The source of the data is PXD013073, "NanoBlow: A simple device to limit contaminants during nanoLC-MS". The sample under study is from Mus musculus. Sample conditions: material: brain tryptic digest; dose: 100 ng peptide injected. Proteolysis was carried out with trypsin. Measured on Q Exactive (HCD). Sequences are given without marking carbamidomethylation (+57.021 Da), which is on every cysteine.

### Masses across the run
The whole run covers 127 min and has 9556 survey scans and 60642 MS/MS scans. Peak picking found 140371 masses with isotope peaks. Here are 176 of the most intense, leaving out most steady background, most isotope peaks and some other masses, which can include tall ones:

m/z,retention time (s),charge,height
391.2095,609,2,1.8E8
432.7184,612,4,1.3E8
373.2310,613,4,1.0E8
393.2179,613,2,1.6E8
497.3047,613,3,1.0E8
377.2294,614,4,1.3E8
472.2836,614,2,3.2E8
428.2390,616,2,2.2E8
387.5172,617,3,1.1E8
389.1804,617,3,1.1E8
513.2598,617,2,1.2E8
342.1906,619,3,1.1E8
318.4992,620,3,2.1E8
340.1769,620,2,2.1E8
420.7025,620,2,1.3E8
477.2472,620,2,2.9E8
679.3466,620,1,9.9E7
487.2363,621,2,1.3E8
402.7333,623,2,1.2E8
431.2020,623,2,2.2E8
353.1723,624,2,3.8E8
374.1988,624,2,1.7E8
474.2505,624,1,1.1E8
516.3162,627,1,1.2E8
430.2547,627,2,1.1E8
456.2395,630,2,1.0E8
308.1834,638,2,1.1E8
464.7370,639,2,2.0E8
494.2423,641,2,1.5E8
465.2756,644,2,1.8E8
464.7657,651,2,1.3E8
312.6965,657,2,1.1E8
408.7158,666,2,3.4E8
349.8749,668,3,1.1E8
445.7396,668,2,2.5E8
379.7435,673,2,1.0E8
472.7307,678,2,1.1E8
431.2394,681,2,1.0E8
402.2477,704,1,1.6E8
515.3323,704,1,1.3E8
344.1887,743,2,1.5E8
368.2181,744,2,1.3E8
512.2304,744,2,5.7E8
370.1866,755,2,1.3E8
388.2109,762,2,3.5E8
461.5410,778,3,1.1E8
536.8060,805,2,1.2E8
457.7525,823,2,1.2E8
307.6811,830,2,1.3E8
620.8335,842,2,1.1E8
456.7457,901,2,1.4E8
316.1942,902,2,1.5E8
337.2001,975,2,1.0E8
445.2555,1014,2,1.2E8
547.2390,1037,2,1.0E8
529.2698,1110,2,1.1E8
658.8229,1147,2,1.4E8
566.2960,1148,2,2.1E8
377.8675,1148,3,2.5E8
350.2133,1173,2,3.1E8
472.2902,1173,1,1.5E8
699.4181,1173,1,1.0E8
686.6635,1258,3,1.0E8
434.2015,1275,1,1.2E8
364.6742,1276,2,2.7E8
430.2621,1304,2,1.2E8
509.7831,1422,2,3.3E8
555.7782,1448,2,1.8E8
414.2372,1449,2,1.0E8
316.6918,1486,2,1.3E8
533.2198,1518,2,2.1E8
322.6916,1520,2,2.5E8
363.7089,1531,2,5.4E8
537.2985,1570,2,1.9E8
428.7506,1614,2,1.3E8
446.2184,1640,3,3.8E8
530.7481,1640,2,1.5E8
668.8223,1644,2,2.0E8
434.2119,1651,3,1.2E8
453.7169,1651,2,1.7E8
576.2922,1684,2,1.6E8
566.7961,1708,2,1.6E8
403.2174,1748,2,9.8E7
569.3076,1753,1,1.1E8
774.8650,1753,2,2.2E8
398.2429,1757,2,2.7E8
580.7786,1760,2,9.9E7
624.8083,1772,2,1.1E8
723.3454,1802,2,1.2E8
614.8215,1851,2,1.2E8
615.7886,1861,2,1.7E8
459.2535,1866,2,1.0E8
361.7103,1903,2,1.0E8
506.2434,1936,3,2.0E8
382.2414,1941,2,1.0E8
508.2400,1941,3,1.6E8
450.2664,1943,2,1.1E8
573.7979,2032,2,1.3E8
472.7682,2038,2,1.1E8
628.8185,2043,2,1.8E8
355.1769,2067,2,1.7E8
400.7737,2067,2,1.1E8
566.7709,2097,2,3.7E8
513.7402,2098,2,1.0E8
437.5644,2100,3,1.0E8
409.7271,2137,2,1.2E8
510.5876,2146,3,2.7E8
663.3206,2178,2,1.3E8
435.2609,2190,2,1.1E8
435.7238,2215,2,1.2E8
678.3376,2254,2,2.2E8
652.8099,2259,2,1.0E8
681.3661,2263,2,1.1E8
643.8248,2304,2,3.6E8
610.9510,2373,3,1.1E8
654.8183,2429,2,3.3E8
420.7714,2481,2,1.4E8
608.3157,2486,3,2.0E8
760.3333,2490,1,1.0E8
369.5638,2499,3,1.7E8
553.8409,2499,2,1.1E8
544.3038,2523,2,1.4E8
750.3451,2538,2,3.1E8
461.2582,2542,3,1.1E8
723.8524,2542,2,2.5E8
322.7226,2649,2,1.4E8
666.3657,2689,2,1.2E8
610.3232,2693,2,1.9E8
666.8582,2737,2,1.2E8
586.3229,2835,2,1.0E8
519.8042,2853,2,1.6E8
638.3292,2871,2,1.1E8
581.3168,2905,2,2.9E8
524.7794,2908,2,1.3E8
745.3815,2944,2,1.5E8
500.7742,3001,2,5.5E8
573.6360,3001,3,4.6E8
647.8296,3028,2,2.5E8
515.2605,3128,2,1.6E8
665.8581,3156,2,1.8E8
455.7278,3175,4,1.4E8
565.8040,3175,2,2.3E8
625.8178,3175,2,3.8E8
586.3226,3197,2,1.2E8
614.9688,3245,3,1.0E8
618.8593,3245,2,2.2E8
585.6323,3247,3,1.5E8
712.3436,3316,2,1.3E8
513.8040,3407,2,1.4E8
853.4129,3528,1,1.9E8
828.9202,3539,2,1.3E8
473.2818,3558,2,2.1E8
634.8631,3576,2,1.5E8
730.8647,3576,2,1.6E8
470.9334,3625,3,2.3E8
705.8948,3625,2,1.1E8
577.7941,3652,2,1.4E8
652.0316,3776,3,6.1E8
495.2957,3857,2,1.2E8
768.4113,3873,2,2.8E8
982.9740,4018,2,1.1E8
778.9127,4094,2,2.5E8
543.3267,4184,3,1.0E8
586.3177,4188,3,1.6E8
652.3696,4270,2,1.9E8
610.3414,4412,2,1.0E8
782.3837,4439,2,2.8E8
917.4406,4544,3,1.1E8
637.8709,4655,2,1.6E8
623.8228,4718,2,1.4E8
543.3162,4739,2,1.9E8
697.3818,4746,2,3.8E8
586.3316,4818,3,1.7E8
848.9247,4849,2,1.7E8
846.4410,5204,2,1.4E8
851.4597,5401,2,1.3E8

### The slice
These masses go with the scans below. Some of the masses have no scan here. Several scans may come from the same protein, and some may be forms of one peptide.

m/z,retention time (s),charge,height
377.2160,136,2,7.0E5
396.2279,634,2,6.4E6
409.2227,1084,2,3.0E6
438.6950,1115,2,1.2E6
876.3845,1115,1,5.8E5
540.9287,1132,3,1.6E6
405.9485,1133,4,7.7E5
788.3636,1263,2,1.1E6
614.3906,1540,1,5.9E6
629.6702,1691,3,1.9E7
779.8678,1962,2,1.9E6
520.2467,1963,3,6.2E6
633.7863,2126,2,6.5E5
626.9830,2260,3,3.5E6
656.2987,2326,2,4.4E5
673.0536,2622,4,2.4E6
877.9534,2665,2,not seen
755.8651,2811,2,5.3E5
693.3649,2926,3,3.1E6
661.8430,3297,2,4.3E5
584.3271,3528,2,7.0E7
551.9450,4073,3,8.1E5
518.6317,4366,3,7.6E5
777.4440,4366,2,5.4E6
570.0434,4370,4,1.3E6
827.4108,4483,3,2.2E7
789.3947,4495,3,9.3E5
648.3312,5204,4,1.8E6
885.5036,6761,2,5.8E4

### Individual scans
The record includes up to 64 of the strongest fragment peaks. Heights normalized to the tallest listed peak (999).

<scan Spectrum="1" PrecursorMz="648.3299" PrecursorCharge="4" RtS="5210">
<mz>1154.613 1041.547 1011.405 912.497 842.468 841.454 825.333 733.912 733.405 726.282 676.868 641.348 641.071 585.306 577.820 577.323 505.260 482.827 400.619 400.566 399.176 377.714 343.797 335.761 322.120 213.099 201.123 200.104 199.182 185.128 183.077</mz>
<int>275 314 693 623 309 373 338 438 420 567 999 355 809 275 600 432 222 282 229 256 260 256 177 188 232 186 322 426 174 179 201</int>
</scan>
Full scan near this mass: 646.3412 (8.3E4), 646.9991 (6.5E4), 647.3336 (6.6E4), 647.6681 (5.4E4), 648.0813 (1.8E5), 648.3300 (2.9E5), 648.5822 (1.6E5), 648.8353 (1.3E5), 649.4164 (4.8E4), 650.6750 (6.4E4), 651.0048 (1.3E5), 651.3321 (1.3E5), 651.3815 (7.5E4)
Ion assignments: 377.714: y6^2, 841.454: y7, 912.497: y8, 577.323: y10^2, 641.348: y11^2, 676.868: y12^2, 733.405: y13^2, 726.282: b6, 825.333: b7, 1011.405: b9, 322.120: b3-NH3, 185.128: LA internal, 200.104: AQ internal, 201.123: TV internal, 577.820: y10^2+i, 733.912: y13^2+i
Peptide: SNHEEEVADLLAQIQASHITVER picked at isotope +1, fairly confident

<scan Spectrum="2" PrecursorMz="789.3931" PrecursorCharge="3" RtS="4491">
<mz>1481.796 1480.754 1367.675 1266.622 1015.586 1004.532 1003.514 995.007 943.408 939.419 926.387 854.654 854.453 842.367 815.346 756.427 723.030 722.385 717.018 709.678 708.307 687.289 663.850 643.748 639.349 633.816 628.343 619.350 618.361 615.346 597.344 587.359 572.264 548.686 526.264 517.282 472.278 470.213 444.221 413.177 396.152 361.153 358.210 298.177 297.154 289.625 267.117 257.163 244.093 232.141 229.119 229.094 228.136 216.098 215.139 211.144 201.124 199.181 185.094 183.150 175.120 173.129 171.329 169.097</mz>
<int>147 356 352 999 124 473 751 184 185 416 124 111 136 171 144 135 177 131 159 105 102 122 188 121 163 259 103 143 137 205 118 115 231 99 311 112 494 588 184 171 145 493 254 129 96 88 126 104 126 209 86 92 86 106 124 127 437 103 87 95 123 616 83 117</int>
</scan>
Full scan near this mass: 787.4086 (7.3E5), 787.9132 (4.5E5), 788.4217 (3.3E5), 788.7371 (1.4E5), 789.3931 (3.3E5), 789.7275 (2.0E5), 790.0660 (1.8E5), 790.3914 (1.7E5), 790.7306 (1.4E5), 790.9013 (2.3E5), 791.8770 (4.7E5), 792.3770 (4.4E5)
Ion assignments: 572.264: y4, 687.289: y5, 815.346: y6, 943.408: y7, 1266.622: y10, 633.816: y10^2, 1367.675: y11, 1480.754: y12, 854.453: y14^2, 1003.514: y18^2, 201.124: b2, 361.153: b3, 257.163: y2-H2O, 926.387: y7-NH3, 995.007: y18-NH3^2, 173.129: a2, 183.150: PL-CO internal, 185.094: PS internal, 211.144: PL internal, 215.139: LT internal, 216.098: QD-CO internal, 228.136: NI internal, 229.094: GGN internal, 244.093: QD internal, 413.177: PSGGN internal, 526.264: PSGGNI internal
Peptide: SLCPSGGNILTPLLQQDCHQK, confident

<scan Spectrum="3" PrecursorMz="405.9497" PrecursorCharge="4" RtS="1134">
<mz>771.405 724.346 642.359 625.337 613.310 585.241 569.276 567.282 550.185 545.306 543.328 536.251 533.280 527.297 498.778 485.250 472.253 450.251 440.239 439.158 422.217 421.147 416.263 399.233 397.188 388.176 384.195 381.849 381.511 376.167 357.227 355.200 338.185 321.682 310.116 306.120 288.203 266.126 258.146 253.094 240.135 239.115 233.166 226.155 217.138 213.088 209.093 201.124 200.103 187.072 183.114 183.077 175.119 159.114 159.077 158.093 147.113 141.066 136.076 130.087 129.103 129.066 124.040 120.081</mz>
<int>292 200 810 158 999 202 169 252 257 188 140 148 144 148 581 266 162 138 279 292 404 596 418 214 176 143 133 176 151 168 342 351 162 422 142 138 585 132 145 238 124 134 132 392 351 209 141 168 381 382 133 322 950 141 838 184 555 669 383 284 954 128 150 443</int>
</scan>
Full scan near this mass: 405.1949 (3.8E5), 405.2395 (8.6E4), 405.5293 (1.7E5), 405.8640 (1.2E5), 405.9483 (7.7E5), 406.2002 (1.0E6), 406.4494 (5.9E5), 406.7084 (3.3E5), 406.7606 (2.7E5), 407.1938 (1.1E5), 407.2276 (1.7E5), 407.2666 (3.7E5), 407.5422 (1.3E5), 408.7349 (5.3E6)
Ion assignments: 175.119: y1, 288.203: y2, 416.263: y3, 545.306: y4, 642.359: y5, 321.682: y5^2, 771.405: y6, 450.251: y7^2, 498.778: y8^2, 187.072: b2, 158.093: y1-NH3, 399.233: y3-NH3, 527.297: y4-H2O, 625.337: y5-NH3, 159.077: a2, 310.116: GHD internal, 355.200: PKE internal, 439.158: EGHD internal
Peptide: GEEGHDPKEPEQLR, confident

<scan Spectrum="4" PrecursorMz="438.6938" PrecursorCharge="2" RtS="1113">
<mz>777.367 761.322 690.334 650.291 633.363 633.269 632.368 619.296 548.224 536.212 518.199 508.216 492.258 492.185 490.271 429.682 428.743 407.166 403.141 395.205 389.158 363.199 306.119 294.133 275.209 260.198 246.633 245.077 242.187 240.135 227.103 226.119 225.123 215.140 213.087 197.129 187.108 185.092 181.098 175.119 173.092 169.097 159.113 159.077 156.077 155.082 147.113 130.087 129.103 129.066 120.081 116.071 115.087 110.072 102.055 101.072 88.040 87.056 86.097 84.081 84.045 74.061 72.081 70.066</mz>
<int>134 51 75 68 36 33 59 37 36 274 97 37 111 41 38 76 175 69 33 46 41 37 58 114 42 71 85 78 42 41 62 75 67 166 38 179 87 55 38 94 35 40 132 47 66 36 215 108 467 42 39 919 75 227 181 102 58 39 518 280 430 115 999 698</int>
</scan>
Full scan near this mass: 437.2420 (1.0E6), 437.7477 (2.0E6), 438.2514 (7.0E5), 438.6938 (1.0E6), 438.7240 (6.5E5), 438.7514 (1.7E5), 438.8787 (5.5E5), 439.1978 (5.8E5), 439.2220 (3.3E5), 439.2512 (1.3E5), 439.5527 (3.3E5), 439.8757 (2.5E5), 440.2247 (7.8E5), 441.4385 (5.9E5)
Ion assignments: 116.071: y1, 306.119: b3, 407.166: b4, 536.212: b5, 633.269: b6, 761.322: b7, 226.119: y2-H2O, 227.103: y2-NH3, 690.334: y6-H2O, 389.158: b4-H2O, 518.199: b5-H2O, 84.045: a1, 508.216: a5, 70.066: imm. P, 74.061: imm. T, 101.072: imm. Q, 102.055: imm. E, 110.072: imm. H
Peptide: (pyro)-QGHTEPQP, fairly confident

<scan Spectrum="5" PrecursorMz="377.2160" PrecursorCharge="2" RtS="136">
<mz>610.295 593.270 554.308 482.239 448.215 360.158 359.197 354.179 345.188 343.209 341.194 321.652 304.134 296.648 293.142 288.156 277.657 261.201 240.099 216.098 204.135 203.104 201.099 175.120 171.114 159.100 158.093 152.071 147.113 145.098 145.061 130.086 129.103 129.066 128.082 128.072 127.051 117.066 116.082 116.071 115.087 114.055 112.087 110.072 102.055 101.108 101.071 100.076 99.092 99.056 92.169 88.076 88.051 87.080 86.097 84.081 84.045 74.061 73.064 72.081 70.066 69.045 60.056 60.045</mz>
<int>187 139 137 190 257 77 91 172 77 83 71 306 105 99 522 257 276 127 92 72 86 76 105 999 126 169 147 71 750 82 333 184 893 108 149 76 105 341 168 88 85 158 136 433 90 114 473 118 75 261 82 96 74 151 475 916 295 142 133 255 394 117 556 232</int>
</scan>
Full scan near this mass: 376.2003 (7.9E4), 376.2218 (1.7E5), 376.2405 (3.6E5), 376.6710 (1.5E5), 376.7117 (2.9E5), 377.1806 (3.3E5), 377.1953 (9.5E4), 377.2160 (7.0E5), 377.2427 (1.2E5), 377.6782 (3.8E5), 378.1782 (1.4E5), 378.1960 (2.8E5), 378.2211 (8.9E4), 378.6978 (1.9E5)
Ion assignments: no assignments
Peptide: not identified

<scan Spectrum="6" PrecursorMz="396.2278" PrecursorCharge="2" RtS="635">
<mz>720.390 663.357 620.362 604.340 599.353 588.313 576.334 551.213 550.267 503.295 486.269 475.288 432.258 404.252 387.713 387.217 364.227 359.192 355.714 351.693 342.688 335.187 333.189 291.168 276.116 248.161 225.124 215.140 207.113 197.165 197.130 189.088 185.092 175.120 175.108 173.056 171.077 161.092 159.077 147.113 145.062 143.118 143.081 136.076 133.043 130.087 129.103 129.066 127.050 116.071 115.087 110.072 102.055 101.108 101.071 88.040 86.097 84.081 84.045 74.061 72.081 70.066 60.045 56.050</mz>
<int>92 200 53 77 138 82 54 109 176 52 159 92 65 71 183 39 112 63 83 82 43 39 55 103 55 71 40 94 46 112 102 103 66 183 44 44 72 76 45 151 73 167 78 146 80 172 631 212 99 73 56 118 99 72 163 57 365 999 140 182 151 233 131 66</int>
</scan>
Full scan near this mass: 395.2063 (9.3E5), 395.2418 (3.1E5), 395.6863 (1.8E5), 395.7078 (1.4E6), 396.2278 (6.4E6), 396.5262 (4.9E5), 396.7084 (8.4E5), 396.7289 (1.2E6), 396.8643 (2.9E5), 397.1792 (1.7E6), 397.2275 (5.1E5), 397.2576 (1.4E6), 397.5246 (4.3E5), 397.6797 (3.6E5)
Ion assignments: 147.113: y1, 248.161: y2, 475.288: y4, 663.357: y6, 129.103: y1-H2O, 130.087: y1-NH3, 101.108: a1, 387.217: p-H2O^2, 387.713: p-NH3^2, 74.061: imm. T, 84.081: imm. K-NH3, 86.097: imm. L/I
Peptide: KMGNITK, leaning
Probably co-isolated: AGSTALGSK, 2+, precursor 396.22. Ions: 129.066: b2, 291.168: y3, 404.252: y4, 576.334: y6, 720.390: y8

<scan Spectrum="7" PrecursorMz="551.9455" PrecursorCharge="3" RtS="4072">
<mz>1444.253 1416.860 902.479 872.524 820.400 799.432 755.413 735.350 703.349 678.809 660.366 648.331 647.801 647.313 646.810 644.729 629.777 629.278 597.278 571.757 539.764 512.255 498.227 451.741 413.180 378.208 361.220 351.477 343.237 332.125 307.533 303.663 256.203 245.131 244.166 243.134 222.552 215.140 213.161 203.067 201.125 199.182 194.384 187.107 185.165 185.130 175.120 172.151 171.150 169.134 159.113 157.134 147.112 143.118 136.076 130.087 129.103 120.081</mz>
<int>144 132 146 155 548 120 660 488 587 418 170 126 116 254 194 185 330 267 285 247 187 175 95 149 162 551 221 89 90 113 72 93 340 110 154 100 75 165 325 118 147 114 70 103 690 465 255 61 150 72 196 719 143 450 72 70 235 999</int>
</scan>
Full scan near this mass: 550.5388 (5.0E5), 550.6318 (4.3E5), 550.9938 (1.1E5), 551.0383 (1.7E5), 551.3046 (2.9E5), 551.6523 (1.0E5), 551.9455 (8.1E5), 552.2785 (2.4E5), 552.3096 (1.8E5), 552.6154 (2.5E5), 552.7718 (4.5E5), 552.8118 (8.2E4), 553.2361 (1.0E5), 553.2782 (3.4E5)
Ion assignments: 175.120: y1, 361.220: y3, 498.227: y4, 571.757: y10^2, 629.278: y11^2, 678.809: y12^2, 735.350: y13^2, 185.130: b2, 539.764: y10-CH4SO^2, 597.278: y11-CH4SO^2, 646.810: y12-CH4SO^2, 703.349: y13-CH4SO^2, 157.134: a2, 629.777: y11^2+i, 647.313: y12-CH4SO^2+i
Peptide: AILVDLEPGTM(ox)DSVR with a sodium ion in place of a proton (+21.982 Da) (unlocalised), tentative or AILVDLEP(ox)GTMDSVR and a sodium ion in place of a proton (+21.982 Da), position not fixed by the fragments, tentative
These differ only in where the modification sits.

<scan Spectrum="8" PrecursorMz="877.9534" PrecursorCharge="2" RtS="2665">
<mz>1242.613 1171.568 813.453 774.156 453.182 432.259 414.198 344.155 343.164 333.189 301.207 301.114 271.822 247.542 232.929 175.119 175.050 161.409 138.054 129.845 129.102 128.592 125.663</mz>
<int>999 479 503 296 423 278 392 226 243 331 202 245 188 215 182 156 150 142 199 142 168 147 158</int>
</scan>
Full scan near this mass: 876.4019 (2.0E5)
Ion assignments: 175.119: y1, 333.189: y3, 432.259: y4, 813.453: y8, 1171.568: y11, 1242.613: y12, 343.164: b3, 414.198: b4, 301.114: NDA internal
Peptide: INDAVANEDGPQVVTGR, fairly confident

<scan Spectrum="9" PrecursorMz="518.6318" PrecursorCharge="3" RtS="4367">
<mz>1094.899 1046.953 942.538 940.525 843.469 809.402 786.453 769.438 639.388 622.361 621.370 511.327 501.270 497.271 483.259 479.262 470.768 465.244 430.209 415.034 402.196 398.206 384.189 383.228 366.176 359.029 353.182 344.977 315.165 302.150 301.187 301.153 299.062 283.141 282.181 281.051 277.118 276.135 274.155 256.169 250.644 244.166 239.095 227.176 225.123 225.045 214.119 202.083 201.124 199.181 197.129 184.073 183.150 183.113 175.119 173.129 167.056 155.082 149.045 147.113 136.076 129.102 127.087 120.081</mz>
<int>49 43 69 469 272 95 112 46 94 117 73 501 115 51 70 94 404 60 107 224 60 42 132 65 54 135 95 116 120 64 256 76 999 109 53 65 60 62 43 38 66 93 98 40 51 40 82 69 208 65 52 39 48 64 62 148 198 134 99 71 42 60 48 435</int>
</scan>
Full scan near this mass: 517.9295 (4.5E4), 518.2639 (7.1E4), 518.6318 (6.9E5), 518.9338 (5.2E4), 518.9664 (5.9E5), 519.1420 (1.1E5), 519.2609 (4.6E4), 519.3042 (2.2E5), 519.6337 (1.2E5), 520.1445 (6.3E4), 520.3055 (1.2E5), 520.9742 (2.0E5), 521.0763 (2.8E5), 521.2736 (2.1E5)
Ion assignments: 147.113: y1, 244.166: y2, 301.187: y3, 511.327: y5, 256.169: y5^2, 639.388: y6, 786.453: y7, 843.469: y8, 940.525: y9, 470.768: y9^2, 201.124: b2, 501.270: b5, 129.102: y1-H2O, 622.361: y6-NH3, 769.438: y7-NH3, 183.113: b2-H2O, 282.181: b3-H2O, 483.259: b5-H2O, 173.129: a2, 127.087: PG-CO internal, 155.082: PG internal, 184.073: NS-H2O internal, 202.083: NS internal, 214.119: VN internal, 276.135: FQ internal, 283.141: VNS-H2O internal, 301.153: VNS internal, 302.150: PGF internal, 315.165: TVN internal, 402.196: TVNS internal, 430.209: PGFQ internal, 120.081: imm. F
Peptide: VTVNSLPGFQPIGPK, confident

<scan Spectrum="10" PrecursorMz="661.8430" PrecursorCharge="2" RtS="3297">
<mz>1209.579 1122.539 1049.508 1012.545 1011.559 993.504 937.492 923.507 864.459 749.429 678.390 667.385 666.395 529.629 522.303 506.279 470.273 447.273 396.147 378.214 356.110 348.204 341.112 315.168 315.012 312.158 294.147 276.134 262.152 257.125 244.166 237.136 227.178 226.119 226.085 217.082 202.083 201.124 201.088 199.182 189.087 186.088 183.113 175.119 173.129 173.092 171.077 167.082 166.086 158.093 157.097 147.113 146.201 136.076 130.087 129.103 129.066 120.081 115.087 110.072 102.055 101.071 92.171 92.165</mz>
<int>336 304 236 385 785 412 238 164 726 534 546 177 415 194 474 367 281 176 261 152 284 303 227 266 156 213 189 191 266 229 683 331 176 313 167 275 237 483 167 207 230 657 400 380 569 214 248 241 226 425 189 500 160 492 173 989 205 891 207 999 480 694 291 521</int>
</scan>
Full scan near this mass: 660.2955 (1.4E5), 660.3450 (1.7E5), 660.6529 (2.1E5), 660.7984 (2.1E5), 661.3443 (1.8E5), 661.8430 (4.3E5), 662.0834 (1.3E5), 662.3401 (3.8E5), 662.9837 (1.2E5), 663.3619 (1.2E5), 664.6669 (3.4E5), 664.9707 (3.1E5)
Ion assignments: 175.119: y1, 262.152: y2, 522.303: y4, 678.390: y6, 749.429: y7, 864.459: y8, 993.504: y9, 1122.539: y10, 1209.579: y11, 201.124: b2, 158.093: y1-NH3, 183.113: b2-H2O, 312.158: b3-H2O, 173.129: a2, 102.055: imm. E, 120.081: imm. F
Peptide: LSEEDAGVFISR, confident

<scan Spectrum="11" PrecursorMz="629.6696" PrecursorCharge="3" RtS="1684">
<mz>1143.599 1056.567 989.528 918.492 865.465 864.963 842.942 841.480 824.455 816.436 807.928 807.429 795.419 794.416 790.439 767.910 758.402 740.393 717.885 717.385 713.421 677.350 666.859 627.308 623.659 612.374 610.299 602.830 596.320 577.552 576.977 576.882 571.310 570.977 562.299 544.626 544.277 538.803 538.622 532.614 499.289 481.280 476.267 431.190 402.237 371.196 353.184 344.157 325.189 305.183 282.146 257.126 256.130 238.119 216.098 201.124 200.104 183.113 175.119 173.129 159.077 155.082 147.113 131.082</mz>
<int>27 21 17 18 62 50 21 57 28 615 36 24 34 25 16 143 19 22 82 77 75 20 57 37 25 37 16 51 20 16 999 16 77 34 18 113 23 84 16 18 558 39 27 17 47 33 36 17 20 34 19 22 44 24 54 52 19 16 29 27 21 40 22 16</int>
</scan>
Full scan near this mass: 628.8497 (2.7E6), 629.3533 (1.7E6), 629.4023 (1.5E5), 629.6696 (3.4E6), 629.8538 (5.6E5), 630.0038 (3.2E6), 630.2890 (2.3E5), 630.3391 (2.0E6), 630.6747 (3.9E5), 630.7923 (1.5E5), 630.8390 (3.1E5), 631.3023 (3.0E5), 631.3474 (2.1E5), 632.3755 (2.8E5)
Ion assignments: 175.119: y1, 155.082: b2, 256.130: b3, 353.184: b4, 481.280: b5, 758.402: y16-H2O^2, 238.119: b3-H2O, 325.189: a4, 623.659: p-NH3^3
Peptide: PGTPKGAGMTGQGGLARSSR picked at isotope +1, doubtful or SAGGAVPPPPN(deam)PAVSFPAPR, doubtful
Another sequence also explains some of the peaks.

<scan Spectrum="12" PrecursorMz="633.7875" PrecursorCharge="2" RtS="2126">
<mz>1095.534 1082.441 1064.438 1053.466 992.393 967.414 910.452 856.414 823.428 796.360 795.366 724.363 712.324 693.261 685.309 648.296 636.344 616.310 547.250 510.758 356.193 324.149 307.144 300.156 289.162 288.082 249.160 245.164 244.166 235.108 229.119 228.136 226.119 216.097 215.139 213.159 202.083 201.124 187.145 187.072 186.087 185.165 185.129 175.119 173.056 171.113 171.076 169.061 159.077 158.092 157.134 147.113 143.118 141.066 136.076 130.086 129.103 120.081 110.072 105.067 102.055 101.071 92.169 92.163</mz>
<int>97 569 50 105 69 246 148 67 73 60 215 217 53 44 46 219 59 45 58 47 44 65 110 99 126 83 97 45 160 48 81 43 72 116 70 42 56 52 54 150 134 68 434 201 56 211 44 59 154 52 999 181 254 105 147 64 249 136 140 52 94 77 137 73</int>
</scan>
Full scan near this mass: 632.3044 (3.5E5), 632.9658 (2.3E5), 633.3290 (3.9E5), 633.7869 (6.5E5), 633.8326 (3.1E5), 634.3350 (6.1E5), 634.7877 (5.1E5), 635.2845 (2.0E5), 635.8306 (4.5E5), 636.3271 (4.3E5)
Ion assignments: 175.119: y1, 289.162: y2, 547.250: y4, 648.296: y5, 795.366: y6, 967.414: y8, 1082.441: y9, 185.129: b2, 300.156: b3, 158.092: y1-NH3, 1064.438: y9-H2O, 157.134: a2, 173.056: DG internal, 201.124: LD-CO internal, 229.119: LD internal, 288.082: DGD internal, 102.055: imm. E, 120.081: imm. F
Peptide: ALDGDFTEENR, confident
Probably co-isolated: AVGQSVGGAFSSAK, 2+, precursor 633.34. Ions: 147.113: y1, 171.113: b2, 228.136: b3, 356.193: b4, 724.363: y8, 823.428: y9

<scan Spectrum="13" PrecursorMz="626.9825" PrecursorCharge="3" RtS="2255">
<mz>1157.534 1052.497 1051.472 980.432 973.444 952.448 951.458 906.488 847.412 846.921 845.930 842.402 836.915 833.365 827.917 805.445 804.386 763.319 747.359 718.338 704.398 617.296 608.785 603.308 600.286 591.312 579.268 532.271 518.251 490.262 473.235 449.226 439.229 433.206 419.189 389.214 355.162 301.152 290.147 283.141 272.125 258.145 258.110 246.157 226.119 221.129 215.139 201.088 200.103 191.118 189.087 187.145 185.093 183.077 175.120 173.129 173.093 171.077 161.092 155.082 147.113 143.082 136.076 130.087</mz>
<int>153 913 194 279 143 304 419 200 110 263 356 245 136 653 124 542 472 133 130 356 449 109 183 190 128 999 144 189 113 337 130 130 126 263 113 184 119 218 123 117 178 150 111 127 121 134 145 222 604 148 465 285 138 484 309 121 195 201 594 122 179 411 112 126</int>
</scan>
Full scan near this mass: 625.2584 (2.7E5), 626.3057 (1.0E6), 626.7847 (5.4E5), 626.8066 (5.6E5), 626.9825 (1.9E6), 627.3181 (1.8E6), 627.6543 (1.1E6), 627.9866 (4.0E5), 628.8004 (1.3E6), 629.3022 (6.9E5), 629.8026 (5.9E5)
Ion assignments: 147.113: y1, 389.214: y3, 490.262: y4, 591.312: y5, 704.398: y6, 805.445: y7, 906.488: y8, 845.930: y15^2, 189.087: b2, 842.402: b8, 973.444: b9, 130.087: y1-NH3, 258.145: y2-NH3, 473.235: y4-NH3, 836.915: y15-H2O^2, 171.077: b2-H2O, 258.110: b3-H2O, 1157.534: b11-H2O, 579.268: b11-H2O^2, 161.092: a2, 439.229: STLH internal
Peptide: STSTLHTNMTTLTTNQK, confident

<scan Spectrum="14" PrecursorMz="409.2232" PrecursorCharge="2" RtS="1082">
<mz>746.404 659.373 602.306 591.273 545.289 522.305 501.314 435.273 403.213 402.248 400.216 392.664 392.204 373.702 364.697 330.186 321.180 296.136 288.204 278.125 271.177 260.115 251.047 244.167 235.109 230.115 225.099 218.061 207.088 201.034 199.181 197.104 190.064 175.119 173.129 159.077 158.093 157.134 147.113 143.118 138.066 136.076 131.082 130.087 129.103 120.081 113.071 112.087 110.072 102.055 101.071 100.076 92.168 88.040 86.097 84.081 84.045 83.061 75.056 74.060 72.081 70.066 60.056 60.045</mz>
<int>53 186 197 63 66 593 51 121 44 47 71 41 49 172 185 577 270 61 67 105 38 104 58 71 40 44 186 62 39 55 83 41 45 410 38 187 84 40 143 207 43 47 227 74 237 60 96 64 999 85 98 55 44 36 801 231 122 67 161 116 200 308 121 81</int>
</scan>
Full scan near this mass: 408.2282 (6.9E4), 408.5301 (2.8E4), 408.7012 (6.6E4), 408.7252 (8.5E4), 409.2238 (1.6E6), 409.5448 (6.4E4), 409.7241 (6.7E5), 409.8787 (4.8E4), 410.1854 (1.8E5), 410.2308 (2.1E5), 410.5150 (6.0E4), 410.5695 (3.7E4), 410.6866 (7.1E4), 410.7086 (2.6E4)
Ion assignments: 175.119: y1, 288.204: y2, 435.273: y3, 522.305: y4, 330.186: y5^2, 373.702: y6^2, 159.077: b2, 296.136: b3, 158.093: y1-NH3, 271.177: y2-NH3, 321.180: y5-H2O^2, 364.697: y6-H2O^2, 278.125: b3-H2O, 131.082: a2, 400.216: p-H2O^2, 197.104: SH-CO internal, 207.088: SH-H2O internal, 225.099: SH internal, 235.109: SF internal, 60.045: imm. S, 86.097: imm. L/I, 110.072: imm. H, 112.087: imm. R-NH3, 120.081: imm. F
Peptide: ASHSFLR, confident

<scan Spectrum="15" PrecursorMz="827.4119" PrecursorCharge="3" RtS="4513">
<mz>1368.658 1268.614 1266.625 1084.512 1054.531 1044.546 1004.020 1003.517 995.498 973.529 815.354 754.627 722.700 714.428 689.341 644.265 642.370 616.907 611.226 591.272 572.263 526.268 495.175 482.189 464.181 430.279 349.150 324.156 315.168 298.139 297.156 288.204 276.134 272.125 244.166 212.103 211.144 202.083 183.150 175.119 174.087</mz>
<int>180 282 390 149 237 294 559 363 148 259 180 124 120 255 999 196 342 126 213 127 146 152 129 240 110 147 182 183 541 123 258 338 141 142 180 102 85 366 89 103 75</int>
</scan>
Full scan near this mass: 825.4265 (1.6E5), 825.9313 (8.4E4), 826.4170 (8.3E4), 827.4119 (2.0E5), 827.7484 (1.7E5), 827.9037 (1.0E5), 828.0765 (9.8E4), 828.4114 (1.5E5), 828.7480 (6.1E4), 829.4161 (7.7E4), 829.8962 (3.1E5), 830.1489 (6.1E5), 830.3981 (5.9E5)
Relative to scan 2, this peptide measures about 114.06 Da heavier. Recurring here: scan 2's y4, y6, y10 and y18^2.
Ion assignments: 572.263: y4, 815.354: y6, 1266.625: y10, 1003.517: y18^2, 202.083: b2, 315.168: b3, 297.156: b3-H2O, 298.139: b3-NH3, 174.087: a2, 526.268: PSGGNI internal, 1004.020: y18^2+i
Peptide: NSLCPSGGNILTPLLQQDCHQK, fairly confident

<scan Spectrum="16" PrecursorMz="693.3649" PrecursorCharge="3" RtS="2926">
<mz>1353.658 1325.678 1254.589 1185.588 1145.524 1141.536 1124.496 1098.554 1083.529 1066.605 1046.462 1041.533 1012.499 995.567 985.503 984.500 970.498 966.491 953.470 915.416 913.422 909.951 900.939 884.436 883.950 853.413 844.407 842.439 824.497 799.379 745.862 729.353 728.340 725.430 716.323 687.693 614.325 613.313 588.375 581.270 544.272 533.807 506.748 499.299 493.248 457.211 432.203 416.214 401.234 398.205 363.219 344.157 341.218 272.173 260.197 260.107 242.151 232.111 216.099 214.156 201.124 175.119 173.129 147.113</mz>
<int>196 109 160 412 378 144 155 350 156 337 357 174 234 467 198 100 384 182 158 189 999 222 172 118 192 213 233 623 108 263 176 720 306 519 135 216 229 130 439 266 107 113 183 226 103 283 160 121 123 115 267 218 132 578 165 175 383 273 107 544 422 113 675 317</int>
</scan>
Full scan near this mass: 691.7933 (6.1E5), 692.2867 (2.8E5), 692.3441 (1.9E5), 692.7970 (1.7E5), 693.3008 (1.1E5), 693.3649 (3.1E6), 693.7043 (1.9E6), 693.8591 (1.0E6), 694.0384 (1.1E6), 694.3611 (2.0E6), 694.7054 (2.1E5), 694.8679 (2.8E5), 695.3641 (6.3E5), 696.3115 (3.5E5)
Ion assignments: 147.113: y1, 260.197: y2, 588.375: y6, 725.430: y7, 363.219: y7^2, 824.497: y8, 995.567: y10, 1066.605: y11, 533.807: y11^2, 401.234: b3, 201.124: b3^2, 613.313: b5, 728.340: b6, 799.379: b7, 913.422: b8, 457.211: b8^2, 1012.499: b9, 506.748: b9^2, 1083.529: b10, 1254.589: b12, 1353.658: b13, 745.862: b14^2, 853.413: b17^2, 909.951: b18^2, 966.491: b19^2, 844.407: b17-H2O^2, 900.939: b18-H2O^2, 984.500: a9, 687.693: p-NH3^3, 216.099: GGT internal
Peptide: IMRPDDANVAGNVHGGTILK, confident

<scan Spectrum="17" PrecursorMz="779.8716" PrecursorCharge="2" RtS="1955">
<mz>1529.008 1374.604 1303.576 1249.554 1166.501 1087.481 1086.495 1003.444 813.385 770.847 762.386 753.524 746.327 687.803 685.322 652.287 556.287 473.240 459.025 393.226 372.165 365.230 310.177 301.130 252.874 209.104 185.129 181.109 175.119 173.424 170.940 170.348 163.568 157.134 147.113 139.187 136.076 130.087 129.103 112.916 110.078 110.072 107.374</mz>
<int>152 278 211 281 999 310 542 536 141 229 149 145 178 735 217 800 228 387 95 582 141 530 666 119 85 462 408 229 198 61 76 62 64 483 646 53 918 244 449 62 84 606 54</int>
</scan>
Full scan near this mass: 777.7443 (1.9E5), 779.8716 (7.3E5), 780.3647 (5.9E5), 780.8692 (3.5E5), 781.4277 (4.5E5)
Ion assignments: 147.113: y1, 310.177: y2, 473.240: y3, 746.327: y6, 1003.444: y8, 1166.501: y9, 1303.576: y10, 652.287: y10^2, 1374.604: y11, 687.803: y11^2, 185.129: b2, 393.226: b4, 556.287: b5, 685.322: b6, 813.385: b7, 1086.495: b10, 1249.554: b11, 129.103: y1-H2O, 130.087: y1-NH3, 157.134: a2, 365.230: a4, 770.847: p-H2O^2, 181.109: AH-CO internal, 209.104: AH internal, 301.130: HY internal, 372.165: AHY internal, 110.072: imm. H, 136.076: imm. Y
Peptide: AIAHYEQSADYYK, confident

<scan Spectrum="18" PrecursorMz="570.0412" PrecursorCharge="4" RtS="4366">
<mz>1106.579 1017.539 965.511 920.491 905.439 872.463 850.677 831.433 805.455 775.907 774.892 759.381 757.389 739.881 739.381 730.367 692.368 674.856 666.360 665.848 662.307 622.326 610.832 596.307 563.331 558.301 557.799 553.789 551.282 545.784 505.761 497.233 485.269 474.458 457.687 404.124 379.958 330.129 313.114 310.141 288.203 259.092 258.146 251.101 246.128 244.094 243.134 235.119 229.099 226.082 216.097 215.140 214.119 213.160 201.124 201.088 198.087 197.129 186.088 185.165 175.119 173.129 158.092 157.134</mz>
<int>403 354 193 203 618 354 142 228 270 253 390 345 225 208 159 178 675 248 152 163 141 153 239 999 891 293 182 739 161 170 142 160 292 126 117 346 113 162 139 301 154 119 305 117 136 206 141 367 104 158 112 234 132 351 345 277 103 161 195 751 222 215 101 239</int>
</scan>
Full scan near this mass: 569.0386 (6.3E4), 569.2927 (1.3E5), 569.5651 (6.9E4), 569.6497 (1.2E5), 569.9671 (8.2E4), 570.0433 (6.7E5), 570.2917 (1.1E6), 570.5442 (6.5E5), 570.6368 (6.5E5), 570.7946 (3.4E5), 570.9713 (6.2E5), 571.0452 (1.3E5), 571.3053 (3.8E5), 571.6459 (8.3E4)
Ion assignments: 551.282: y4, 622.326: y5, 759.381: y6, 872.463: y7, 1106.579: y9, 553.789: y9^2, 674.856: y11^2, 739.381: y12^2, 774.892: y13^2, 831.433: y14^2, 213.160: b2, 258.146: y2-NH3, 665.848: y11-H2O^2, 730.367: y12-H2O^2, 185.165: a2, 330.129: AEE internal, 404.124: NEC internal, 739.881: y12^2+i
Peptide: LVNECLAEELPHIHAFEQK, confident
Probably co-isolated: VPVGDQPPDIEFQIR, 3+, precursor 570.64. Ions: 175.119: y1, 197.129: b2, 288.203: y2, 563.331: y4, 596.307: b6, 805.455: y6, 905.439: b9, 920.491: y7, 1017.539: y8

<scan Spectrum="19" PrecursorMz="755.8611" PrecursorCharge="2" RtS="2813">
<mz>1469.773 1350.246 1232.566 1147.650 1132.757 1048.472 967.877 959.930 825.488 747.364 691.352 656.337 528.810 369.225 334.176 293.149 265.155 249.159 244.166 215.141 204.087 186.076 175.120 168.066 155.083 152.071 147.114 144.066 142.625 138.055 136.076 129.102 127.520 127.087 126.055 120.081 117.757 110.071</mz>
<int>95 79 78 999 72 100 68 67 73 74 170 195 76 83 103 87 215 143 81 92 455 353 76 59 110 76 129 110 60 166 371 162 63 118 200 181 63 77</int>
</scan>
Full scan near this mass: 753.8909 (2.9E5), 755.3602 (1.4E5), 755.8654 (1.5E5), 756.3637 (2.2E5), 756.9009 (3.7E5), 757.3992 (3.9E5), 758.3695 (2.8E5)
Ion assignments: no assignments
Peptide: none found

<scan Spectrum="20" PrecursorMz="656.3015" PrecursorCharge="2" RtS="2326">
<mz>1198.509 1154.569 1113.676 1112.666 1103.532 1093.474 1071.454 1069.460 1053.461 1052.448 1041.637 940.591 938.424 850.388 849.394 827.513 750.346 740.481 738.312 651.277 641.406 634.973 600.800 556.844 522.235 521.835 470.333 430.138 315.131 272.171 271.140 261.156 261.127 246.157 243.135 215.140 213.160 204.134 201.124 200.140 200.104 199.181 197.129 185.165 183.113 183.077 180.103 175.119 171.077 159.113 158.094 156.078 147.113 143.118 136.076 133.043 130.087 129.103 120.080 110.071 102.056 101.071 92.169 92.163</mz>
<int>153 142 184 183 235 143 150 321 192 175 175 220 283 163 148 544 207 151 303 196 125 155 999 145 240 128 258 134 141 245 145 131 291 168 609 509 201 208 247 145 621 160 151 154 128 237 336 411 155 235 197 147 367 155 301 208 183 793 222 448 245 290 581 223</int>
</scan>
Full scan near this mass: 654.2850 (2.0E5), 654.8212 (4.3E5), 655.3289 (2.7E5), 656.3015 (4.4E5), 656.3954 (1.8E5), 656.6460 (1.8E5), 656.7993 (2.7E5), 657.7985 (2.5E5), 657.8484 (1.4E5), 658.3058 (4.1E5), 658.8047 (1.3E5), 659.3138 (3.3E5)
Ion assignments: 147.113: y1, 522.235: y4, 651.277: y5, 738.312: y6, 938.424: y8, 1069.460: y9, 1198.509: y10, 243.135: b2, 129.103: y1-H2O, 130.087: y1-NH3, 1052.448: y9-NH3, 215.140: a2, 101.071: imm. Q, 102.056: imm. E, 133.043: imm. C(cam), 1053.461: y9-NH3+i
Peptide: LEMSISESCQK, confident
Probably co-isolated: AQATISVLQKPR, 2+, precursor 656.39. Ions: 175.119: y1, 200.104: b2, 271.140: b3, 272.171: y2, 641.406: y5, 740.481: y6, 827.513: y7, 940.591: y8, 1041.637: y9

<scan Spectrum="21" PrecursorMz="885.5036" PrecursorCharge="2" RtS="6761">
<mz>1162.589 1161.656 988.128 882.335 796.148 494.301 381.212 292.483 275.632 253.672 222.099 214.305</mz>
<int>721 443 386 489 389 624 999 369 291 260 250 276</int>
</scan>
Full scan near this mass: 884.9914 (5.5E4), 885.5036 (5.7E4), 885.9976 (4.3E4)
Ion assignments: no assignments
Peptide: no peptide assigned

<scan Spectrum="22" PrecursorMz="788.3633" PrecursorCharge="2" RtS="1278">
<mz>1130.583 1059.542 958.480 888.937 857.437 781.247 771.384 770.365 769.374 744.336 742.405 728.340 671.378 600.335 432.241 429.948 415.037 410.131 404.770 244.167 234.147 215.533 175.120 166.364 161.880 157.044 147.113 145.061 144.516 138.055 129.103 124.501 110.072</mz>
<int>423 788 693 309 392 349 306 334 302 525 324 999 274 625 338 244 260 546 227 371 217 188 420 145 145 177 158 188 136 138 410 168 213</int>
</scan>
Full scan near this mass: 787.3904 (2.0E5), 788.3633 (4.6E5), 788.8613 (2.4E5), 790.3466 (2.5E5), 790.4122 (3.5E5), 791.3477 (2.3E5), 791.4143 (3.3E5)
Ion assignments: 147.113: y1, 244.167: y2, 432.241: y4, 600.335: y6, 671.378: y7, 742.405: y8, 857.437: y9, 958.480: y10, 1059.542: y11, 1130.583: y12, 129.103: y1-H2O
Peptide: EGDGSATTDAAPATSPK, confident

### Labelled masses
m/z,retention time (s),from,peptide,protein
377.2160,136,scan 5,unknown,-
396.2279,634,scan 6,KMGNITK (uncertain),"Mtnd5, if the peptide is right"
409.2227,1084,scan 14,ASHSFLR,Napb
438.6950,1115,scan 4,(pyro)-QGHTEPQP,Acot7
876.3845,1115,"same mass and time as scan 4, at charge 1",(pyro)-QGHTEPQP,Acot7
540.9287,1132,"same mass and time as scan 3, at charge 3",GEEGHDPKEPEQLR,Hnrnpa3
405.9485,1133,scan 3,GEEGHDPKEPEQLR,Hnrnpa3
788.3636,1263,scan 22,EGDGSATTDAAPATSPK,Gap43
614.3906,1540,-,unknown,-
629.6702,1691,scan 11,PGTPKGAGMTGQGGLARSSR picked at isotope +1 (only a guess),-
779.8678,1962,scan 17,AIAHYEQSADYYK,Napb (or a close relative)
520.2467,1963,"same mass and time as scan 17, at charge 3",AIAHYEQSADYYK,Napb (or a close relative)
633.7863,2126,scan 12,ALDGDFTEENR,Tln1
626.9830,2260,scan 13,STSTLHTNMTTLTTNQK,Mtnd5
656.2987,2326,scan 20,LEMSISESCQK,Tmem132b
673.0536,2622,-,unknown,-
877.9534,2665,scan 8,INDAVANEDGPQVVTGR,Pitpnm2
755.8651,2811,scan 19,unknown,-
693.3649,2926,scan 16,IMRPDDANVAGNVHGGTILK,Acot7
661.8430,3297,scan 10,LSEEDAGVFISR,Nos1
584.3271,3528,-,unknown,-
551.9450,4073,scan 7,"AILVDLEPGTM(ox)DSVR plus a sodium ion in place of a proton (+21.982 Da), site not determined (site uncertain)",Tubb2a (or a close relative)
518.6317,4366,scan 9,VTVNSLPGFQPIGPK,Pcp2
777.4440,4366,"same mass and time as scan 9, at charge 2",VTVNSLPGFQPIGPK,Pcp2
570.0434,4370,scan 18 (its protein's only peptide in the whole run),LVNECLAEELPHIHAFEQK,Bola2 (rests on one peptide)
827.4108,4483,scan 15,NSLCPSGGNILTPLLQQDCHQK,Cd81
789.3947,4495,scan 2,SLCPSGGNILTPLLQQDCHQK,Cd81
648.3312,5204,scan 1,SNHEEEVADLLAQIQASHITVER picked at isotope +1,Nefm
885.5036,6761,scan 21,unknown,-

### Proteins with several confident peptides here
- Scans 2 and 15: 2 peptides of CD81 antigen (Cd81, P35762). These scans cover residues 172-193 of its 236 residues.
- Scans 4 and 16: 2 peptides of Cytosolic acyl coenzyme A thioester hydrolase (Acot7, Q91V12). These scans cover residues 60-79 and 374-381 of its 381 residues.
- Scans 14 and 17: 2 peptides of Beta-soluble NSF attachment protein (Napb, P28663). These scans cover residues 23-29 and 141-153 of its 298 residues. 1 of the peptides could also come from a close relative.